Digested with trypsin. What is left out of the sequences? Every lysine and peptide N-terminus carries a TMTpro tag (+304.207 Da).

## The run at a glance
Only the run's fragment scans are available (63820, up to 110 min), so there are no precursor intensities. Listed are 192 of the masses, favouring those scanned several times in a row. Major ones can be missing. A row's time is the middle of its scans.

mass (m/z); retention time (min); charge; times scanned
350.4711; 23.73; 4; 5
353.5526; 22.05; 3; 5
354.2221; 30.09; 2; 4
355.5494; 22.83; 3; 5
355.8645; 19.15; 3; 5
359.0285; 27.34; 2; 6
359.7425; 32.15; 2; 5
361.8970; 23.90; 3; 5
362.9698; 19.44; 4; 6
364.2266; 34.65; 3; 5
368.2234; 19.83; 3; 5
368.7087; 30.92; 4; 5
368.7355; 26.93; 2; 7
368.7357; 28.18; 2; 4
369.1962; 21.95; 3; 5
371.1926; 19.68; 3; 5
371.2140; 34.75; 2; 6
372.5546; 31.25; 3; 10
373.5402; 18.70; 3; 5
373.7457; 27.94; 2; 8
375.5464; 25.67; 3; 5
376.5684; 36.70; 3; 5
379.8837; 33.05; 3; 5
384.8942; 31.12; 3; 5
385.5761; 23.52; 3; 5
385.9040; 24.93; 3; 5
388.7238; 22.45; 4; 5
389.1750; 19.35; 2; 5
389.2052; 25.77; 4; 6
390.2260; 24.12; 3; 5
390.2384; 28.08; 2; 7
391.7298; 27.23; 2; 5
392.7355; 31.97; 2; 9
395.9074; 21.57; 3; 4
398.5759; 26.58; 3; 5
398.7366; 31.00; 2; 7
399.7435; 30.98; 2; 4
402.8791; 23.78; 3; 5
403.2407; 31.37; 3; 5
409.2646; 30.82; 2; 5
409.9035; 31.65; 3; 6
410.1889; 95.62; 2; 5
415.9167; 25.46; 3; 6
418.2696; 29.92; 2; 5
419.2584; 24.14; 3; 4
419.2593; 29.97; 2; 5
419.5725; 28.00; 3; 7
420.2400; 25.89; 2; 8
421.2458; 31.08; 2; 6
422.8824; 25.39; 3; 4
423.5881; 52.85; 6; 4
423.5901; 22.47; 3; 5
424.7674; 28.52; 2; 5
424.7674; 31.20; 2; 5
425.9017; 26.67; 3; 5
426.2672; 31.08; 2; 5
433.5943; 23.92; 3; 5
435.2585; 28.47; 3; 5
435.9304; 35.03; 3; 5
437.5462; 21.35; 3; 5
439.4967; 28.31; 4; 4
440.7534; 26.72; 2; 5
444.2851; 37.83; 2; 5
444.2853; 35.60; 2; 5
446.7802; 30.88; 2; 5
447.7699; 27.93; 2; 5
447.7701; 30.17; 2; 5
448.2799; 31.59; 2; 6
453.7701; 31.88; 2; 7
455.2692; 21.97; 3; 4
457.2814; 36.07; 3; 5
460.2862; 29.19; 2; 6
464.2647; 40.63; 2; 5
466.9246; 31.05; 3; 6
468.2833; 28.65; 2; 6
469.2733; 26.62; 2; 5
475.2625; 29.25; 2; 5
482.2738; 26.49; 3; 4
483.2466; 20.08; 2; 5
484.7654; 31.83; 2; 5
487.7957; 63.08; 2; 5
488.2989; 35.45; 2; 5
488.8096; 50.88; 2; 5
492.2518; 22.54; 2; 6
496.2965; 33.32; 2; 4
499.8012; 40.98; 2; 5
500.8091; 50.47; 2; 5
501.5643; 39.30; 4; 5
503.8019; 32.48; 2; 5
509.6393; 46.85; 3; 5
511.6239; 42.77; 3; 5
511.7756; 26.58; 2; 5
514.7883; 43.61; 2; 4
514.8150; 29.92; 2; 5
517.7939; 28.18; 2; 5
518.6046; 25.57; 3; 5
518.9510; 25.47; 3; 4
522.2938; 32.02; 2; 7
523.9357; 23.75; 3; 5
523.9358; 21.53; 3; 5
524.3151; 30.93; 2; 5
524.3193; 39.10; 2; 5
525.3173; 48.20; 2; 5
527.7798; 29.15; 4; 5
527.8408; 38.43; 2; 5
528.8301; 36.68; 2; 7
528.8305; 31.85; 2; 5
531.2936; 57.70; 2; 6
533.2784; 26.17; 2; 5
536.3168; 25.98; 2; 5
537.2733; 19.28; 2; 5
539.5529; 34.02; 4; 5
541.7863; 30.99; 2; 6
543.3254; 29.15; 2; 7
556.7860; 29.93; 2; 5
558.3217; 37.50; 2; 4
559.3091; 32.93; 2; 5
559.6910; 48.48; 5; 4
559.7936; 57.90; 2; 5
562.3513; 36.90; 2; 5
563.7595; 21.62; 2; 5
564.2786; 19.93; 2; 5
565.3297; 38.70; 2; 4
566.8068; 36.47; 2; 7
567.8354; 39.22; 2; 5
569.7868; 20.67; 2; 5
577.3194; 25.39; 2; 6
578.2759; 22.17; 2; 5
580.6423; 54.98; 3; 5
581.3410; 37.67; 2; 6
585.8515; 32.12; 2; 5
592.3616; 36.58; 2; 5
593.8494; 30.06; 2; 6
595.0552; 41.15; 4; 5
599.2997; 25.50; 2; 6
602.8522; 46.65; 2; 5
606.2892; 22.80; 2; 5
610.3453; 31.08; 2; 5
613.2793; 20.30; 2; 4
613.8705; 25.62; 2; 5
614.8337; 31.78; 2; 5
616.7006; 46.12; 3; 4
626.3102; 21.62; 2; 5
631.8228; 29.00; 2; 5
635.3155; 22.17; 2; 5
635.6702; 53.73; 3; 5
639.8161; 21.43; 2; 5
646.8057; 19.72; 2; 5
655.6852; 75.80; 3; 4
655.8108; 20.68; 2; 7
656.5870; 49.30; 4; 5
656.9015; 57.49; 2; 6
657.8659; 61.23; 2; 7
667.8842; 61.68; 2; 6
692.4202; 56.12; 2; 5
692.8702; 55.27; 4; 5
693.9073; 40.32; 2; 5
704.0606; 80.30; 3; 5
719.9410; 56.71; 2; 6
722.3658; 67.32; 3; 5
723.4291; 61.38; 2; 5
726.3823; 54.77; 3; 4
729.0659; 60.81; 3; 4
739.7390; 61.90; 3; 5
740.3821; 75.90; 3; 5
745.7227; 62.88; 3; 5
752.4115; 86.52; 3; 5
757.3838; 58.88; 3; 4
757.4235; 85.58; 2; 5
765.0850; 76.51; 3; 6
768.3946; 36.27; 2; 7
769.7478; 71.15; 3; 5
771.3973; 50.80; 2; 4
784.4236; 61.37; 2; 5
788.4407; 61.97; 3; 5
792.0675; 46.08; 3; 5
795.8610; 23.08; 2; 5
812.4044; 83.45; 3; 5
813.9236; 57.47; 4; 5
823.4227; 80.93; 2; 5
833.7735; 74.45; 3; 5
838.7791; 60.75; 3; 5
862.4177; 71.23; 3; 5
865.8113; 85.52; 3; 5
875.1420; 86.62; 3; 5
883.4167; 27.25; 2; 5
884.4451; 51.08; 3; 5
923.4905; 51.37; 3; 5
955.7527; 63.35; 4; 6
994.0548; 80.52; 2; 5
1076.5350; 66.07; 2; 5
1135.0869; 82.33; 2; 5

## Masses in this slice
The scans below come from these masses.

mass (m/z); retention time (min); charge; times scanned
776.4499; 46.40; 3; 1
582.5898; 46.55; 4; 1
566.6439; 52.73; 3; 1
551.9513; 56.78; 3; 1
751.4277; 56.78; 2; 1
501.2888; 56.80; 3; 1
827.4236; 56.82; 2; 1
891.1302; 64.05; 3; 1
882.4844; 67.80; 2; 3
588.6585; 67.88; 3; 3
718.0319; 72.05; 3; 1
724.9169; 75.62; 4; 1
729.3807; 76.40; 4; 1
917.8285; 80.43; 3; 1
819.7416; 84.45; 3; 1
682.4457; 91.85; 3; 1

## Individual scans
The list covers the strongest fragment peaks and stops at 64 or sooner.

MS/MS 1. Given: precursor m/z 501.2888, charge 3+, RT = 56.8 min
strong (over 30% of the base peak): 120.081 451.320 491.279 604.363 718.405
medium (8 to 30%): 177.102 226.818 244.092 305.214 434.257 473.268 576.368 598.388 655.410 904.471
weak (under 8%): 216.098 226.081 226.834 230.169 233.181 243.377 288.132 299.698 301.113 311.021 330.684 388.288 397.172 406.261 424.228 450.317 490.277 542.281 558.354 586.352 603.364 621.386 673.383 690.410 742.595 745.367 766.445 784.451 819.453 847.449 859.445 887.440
Call: EGLNEGFK
Certainty: confident, 99%
Other contenders: nothing close
Labelled peaks: 120.081 imm(F), 216.098 internal-NE-CO, 226.081 internal-NE-H2O, 244.092 internal-NE, 299.698 y2²⁺, 301.113 internal-NEG, 305.214 cleaved tag, 406.261 a1, 434.257 b1, 451.320 y1, 473.268 b2-H2O, 491.279 b2, 576.368 a3, 586.352 b3-H2O, 598.388 y2, 604.363 b3, 655.410 y3, 690.410 a4, 718.405 b4, 766.445 y4-H2O, 784.451 y4, 819.453 a5, 847.449 b5, 887.440 b6-NH3, 904.471 b6

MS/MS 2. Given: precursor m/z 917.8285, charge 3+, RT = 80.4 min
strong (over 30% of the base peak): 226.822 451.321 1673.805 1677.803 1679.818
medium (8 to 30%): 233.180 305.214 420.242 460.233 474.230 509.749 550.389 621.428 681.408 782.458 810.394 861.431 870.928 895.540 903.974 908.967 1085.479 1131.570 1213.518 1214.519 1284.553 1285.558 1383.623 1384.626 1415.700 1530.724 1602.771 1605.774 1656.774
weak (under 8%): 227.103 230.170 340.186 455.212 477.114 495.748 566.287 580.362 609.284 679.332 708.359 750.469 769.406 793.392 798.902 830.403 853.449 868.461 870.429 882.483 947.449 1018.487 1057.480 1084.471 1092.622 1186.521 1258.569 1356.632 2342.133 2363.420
Call: FQDDHALPELDATVLTTEK
Certainty: confident, 99%
Other contenders: nothing close
Labelled peaks: 305.214 cleaved tag, 340.186 internal-LPE, 451.321 y1, 455.212 internal-PELD, 474.230 b5²⁺, 509.749 b6²⁺, 566.287 b7²⁺, 580.362 y2, 679.332 b9²⁺, 681.408 y3, 782.458 y4, 793.392 b11²⁺, 810.394 b4, 870.429 b13-H2O²⁺, 870.928 b13-NH3²⁺, 895.540 y5, 947.449 b5, 1018.487 b6, 1131.570 b7

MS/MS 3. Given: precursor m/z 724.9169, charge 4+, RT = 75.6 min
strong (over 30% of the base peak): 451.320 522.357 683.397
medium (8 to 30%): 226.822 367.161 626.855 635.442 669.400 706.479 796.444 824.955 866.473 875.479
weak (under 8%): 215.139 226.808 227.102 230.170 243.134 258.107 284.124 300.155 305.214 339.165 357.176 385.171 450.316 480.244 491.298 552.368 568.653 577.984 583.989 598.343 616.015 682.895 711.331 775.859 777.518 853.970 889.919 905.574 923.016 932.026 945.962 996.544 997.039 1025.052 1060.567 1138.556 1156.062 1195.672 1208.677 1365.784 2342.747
Call: KEDVDGLPEGTLEGAAALAK
Certainty: confident, 99%
Other contenders: nothing close
Labelled peaks: 215.139 internal-TL, 227.102 internal-PE, 243.134 internal-LE, 258.107 internal-EGA, 284.124 internal-PEG, 300.155 internal-LEG, 305.214 cleaved tag, 385.171 internal-PEGT, 451.320 y1, 491.298 b3²⁺, 522.357 y2, 598.343 b5²⁺, 626.855 b6²⁺, 635.442 y3, 683.397 b7²⁺, 706.479 y4, 777.518 y5, 796.444 b9²⁺, 824.955 b10²⁺, 866.473 b11-H2O²⁺, 875.479 b11²⁺, 905.574 y7, 923.016 b12-H2O²⁺, 932.026 b12²⁺, 996.544 b13²⁺, 997.039 b13²⁺ M+1, 1025.052 b14²⁺, 1060.567 b15²⁺, 1195.672 b5, 1365.784 b7

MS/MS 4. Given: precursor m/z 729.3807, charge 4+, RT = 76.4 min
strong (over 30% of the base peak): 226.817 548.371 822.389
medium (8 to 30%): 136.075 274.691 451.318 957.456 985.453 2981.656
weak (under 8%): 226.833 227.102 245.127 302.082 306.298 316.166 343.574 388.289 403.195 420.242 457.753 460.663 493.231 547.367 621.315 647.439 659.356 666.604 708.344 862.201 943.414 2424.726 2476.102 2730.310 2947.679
Call: DSNSNYPFASPEGEAGVQLVPK
Certainty: probable, 90%
Other contenders: nothing close
Labelled peaks: 136.075 imm(Y), 227.102 internal-PE, 245.127 internal-PF, 274.691 y2²⁺, 316.166 internal-PFA, 403.195 internal-PFAS, 420.242 b1, 451.318 y1, 548.371 y2, 621.315 b3, 647.439 y3, 708.344 b4, 822.389 b5, 957.456 a6, 985.453 b6

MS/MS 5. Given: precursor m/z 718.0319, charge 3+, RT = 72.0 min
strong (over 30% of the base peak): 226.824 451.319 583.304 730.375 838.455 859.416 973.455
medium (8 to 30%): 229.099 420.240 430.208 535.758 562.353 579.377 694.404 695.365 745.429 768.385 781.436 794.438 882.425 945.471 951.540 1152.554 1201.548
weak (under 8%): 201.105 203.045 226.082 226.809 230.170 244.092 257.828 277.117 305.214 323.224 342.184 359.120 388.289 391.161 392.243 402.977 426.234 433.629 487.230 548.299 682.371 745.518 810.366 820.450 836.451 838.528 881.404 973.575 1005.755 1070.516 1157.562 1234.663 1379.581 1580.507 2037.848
Call: N[Deamidated]YFENPMIGSDQK
Certainty: confident, 99%
Other contenders: nothing close
Labelled peaks: 201.105 internal-PM-CO, 226.082 internal-EN-H2O, 229.099 internal-PM, 244.092 internal-EN, 277.117 internal-FE, 305.214 cleaved tag, 342.184 internal-PMI, 391.161 internal-FEN, 392.243 a1, 420.240 b1, 451.319 y1, 562.353 y2-NH3, 579.377 y2, 583.304 b2, 694.404 y3, 730.375 b3, 781.436 y4, 820.450 y5-H2O, 838.455 y5, 859.416 b4, 951.540 y6, 973.455 b5, 1070.516 b6, 1201.548 b7

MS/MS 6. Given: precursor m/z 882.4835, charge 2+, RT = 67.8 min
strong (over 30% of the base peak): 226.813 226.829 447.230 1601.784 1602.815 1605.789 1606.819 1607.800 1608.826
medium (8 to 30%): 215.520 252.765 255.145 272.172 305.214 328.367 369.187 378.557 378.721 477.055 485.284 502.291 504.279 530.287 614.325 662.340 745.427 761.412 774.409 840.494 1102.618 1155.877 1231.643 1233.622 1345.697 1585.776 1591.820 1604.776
Call: NNEVYLIEVNPR
Certainty: confident, 99%
Other contenders: nothing close
Labelled peaks: 255.145 y2-NH3, 272.172 y2, 305.214 cleaved tag, 369.187 y3-NH3, 485.284 y4, 502.291 y8²⁺, 614.325 y5, 662.340 b3, 761.412 b4, 840.494 y7, 1102.618 y9, 1345.697 y11

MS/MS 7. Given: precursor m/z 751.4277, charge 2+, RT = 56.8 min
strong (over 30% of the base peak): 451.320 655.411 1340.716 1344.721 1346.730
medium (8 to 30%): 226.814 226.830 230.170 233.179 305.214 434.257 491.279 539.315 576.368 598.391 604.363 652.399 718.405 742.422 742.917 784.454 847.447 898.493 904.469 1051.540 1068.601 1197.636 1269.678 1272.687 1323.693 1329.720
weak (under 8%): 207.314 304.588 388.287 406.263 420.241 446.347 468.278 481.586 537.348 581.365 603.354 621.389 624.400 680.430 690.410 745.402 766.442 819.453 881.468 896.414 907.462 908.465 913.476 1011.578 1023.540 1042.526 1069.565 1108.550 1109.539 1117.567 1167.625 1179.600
The same neutral mass as scan 1, at another charge and at about the same time. The peaks in common include scan 1's b3, b4, b5, b6, y1, y2, y3 and y4.
Call: EGLNEGFK
Certainty: confident, 99%
Other contenders: nothing close
Labelled peaks: 305.214 cleaved tag, 406.263 a1, 434.257 b1, 451.320 y1, 491.279 b2, 576.368 a3, 581.365 y2-NH3, 598.391 y2, 604.363 b3, 655.411 y3, 690.410 a4, 718.405 b4, 742.422 prec-H2O²⁺, 742.917 prec-NH3²⁺, 766.442 y4-H2O, 784.454 y4, 819.453 a5, 847.447 b5, 881.468 y5-NH3, 898.493 y5, 904.469 b6, 1011.578 y6, 1023.540 a7, 1051.540 b7, 1068.601 y7

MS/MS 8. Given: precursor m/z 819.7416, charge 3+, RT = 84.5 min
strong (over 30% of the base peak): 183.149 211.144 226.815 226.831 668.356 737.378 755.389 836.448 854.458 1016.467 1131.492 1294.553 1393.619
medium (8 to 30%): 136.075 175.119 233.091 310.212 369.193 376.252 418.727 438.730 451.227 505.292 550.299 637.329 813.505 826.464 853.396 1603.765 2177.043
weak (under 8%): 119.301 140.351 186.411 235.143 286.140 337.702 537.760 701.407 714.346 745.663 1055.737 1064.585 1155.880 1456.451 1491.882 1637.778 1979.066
Call: AEYSVPIVYDYDTSVFER
Certainty: confident, 99%
Other contenders: nothing close
Labelled peaks: 136.075 imm(Y), 175.119 y1, 183.149 internal-PI-CO, 211.144 internal-PI, 310.212 internal-VPI, 376.252 b1, 451.227 y3, 505.292 b2, 550.299 y4, 637.329 y5, 668.356 b3, 737.378 b4-H2O, 755.389 b4, 826.464 a5, 836.448 b5-H2O, 853.396 y7, 854.458 b5, 1016.467 y8, 1064.585 b7, 1131.492 y9, 1294.553 y10, 1393.619 y11, 1603.765 y13

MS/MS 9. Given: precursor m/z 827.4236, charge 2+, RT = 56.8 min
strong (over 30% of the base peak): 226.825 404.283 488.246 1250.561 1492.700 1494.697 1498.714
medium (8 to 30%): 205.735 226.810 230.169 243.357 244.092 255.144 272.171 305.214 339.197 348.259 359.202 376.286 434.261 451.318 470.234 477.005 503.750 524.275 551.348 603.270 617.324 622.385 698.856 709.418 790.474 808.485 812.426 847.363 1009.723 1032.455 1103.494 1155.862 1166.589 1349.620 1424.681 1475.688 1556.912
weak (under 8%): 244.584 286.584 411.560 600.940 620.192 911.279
Call: VFASVNEDESPR
Certainty: confident, 99%
Other contenders: nothing close
Labelled peaks: 244.092 internal-NE, 255.144 y2-NH3, 272.171 y2, 305.214 cleaved tag, 359.202 y3, 376.286 a1, 404.283 b1, 470.234 y4-H2O, 488.246 y4, 551.348 b2, 603.270 y5, 622.385 b3, 709.418 b4, 790.474 b5-H2O, 808.485 b5, 1032.455 y9, 1103.494 y10, 1166.589 b8, 1250.561 y11

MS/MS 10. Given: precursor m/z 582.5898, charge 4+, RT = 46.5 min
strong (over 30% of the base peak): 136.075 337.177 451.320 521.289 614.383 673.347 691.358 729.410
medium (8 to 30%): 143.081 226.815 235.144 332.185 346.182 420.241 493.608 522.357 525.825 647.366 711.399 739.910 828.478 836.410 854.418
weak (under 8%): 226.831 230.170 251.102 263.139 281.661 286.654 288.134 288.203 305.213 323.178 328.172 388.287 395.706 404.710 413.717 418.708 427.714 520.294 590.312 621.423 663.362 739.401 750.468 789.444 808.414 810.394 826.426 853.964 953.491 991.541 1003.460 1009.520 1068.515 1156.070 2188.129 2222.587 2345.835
Call: SEPKDQQGVEVAK
Certainty: confident, 99%
Other contenders: nothing close
Labelled peaks: 305.213 cleaved tag, 451.320 y1, 521.289 b2, 522.357 y2, 525.825 b4²⁺, 621.423 y3, 647.366 b6²⁺, 711.399 b7²⁺, 739.910 b8²⁺, 750.468 y4, 789.444 b9²⁺, 853.964 b10²⁺

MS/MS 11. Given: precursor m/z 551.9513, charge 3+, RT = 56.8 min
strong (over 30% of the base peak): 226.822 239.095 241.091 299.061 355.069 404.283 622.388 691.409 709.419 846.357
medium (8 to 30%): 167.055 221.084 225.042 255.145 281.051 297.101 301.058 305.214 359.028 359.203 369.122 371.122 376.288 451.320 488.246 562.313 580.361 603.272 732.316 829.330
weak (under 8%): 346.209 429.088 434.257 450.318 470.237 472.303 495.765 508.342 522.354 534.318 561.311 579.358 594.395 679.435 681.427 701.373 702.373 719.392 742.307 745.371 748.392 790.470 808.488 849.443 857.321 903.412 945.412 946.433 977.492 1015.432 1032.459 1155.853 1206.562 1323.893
The same neutral mass as scan 9, at another charge and at about the same time. Shared peaks include that scan's b1, b3, b4, b5, y3, y4, y5 and y9.
Call: VFASVNEDESPR
Certainty: confident, 99%
Other contenders: nothing close
Labelled peaks: 255.145 y2-NH3, 305.214 cleaved tag, 359.203 y3, 376.288 a1, 404.283 b1, 470.237 y4-H2O, 488.246 y4, 594.395 a3, 603.272 y5, 622.388 b3, 681.427 a4, 691.409 b4-H2O, 709.419 b4, 732.316 y6, 790.470 b5-H2O, 808.488 b5, 829.330 y7-NH3, 846.357 y7, 1015.432 y9-NH3, 1032.459 y9

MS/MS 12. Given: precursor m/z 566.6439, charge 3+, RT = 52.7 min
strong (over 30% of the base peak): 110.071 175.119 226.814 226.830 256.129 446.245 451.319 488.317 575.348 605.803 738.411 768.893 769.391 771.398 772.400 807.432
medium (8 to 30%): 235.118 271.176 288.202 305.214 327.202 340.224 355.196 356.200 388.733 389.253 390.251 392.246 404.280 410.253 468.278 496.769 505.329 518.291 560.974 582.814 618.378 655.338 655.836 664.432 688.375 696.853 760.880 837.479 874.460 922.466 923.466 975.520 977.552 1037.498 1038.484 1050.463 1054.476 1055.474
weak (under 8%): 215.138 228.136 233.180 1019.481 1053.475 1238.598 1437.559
Call: SLRDDTW[Dioxidation]VTLR
Certainty: probable, 90%
Other contenders: nothing close
Labelled peaks: 175.119 y1, 271.176 y2-NH3, 288.202 y2, 305.214 cleaved tag, 388.733 b4²⁺, 389.253 y3, 392.246 b1, 446.245 b5²⁺, 488.317 y4, 496.769 b6²⁺, 505.329 b2, 605.803 b7²⁺, 655.338 b8²⁺, 655.836 b8²⁺ M+1, 688.375 y5-H2O, 696.853 b9-H2O²⁺, 807.432 y6, 874.460 b5-NH3, 922.466 y7, 923.466 y7 M+1, 1019.481 y8-H2O, 1037.498 y8

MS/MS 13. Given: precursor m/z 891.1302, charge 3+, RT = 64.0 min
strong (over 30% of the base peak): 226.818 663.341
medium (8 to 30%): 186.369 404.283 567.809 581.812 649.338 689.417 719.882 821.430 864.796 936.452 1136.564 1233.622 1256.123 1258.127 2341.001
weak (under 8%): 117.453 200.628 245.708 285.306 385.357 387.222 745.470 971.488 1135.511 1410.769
Call: RQQTQSEYLPSIDINAQYGR
Certainty: probable, 90%
Other contenders: nothing close
Labelled peaks: 581.812 b7²⁺, 663.341 b8²⁺, 719.882 b9²⁺, 821.430 y7, 936.452 y8, 1136.564 y10, 1233.622 y11

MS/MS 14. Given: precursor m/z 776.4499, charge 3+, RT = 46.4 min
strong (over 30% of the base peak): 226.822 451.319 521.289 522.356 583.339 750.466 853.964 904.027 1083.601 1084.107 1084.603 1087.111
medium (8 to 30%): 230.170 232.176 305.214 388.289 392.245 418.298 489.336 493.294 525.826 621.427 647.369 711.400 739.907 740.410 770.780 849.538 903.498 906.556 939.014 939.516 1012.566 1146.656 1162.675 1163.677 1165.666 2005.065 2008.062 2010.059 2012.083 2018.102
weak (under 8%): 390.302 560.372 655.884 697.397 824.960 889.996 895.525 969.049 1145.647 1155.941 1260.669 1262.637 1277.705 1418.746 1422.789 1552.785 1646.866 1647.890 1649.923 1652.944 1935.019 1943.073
Same neutral mass as scan 10, at another charge and at about the same time. Recurring here: scan 10's b6²⁺, b7²⁺, b8²⁺, b10²⁺, y1, y2, y3 and y4.
Call: SEPKDQQGVEVAK
Certainty: confident, 99%
Other contenders: nothing close
Labelled peaks: 305.214 cleaved tag, 392.245 b1, 451.319 y1, 493.294 a2, 521.289 b2, 522.356 y2, 525.826 b4²⁺, 583.339 b5²⁺, 621.427 y3, 647.369 b6²⁺, 711.400 b7²⁺, 739.907 b8²⁺, 740.410 b8²⁺ M+1, 750.466 y4, 770.780 prec-NH3³⁺, 849.538 y5, 853.964 b10²⁺, 895.525 y11-NH3²⁺, 903.498 b11²⁺, 904.027 y11²⁺, 906.556 y6, 939.014 b12²⁺, 939.516 b12²⁺ M+1, 1145.647 y8-NH3, 1146.656 y8-NH3 M+1, 1162.675 y8, 1163.677 y8 M+1, 1165.666 b5, 1260.669 y9-NH3, 1277.705 y9

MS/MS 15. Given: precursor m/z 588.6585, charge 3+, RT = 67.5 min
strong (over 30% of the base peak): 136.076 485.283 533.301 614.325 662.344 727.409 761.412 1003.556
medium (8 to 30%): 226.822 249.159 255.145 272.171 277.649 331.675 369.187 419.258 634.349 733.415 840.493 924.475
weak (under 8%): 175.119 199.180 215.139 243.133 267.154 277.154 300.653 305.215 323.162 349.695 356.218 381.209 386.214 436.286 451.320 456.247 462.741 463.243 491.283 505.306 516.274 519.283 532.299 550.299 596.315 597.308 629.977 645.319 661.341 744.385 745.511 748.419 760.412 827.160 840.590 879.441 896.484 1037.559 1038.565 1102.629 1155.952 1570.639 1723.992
The same neutral mass as scan 6, in a different charge state and at about the same time. The peaks in common include that scan's b3, b4, y2, y4, y5, y7 and y9.
Call: NNEVYLIEVNPR
Certainty: confident, 99%
Other contenders: nothing close
Labelled peaks: 136.076 imm(Y), 175.119 y1, 215.139 internal-IE-CO, 243.133 internal-IE, 249.159 internal-YL-CO, 255.145 y2-NH3, 272.171 y2, 277.154 internal-YL, 305.215 cleaved tag, 356.218 internal-LIE, 369.187 y3-NH3, 386.214 y3, 419.258 b1, 456.247 internal-IEVN, 485.283 y4, 505.306 a2, 516.274 b2-NH3, 519.283 internal-YLIE, 533.301 b2, 596.315 y5-H2O, 614.325 y5, 634.349 a3, 645.319 b3-NH3, 662.344 b3, 727.409 y6, 733.415 a4, 744.385 b4-NH3, 761.412 b4, 840.493 y7, 896.484 a5, 924.475 b5, 1003.556 y8, 1037.559 b6, 1038.565 b6 M+1, 1102.629 y9

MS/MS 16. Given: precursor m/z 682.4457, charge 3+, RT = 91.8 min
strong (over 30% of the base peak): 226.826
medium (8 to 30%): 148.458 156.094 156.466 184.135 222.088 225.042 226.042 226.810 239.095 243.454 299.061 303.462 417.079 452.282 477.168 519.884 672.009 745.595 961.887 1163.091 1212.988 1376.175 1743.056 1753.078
Call: unknown

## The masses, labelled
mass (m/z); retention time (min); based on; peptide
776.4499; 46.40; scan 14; SEPKDQQGVEVAK
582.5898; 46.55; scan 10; SEPKDQQGVEVAK
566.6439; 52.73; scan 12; SLRDDTW[Dioxidation]VTLR
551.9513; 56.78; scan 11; VFASVNEDESPR
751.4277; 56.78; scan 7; EGLNEGFK
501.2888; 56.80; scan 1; EGLNEGFK
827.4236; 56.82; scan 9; VFASVNEDESPR
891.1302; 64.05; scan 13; RQQTQSEYLPSIDINAQYGR
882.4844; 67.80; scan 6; NNEVYLIEVNPR
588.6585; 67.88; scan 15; NNEVYLIEVNPR
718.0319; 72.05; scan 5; N[Deamidated]YFENPMIGSDQK
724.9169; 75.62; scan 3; KEDVDGLPEGTLEGAAALAK
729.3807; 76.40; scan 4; DSNSNYPFASPEGEAGVQLVPK
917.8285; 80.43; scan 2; FQDDHALPELDATVLTTEK
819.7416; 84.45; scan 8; AEYSVPIVYDYDTSVFER
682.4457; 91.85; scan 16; not assigned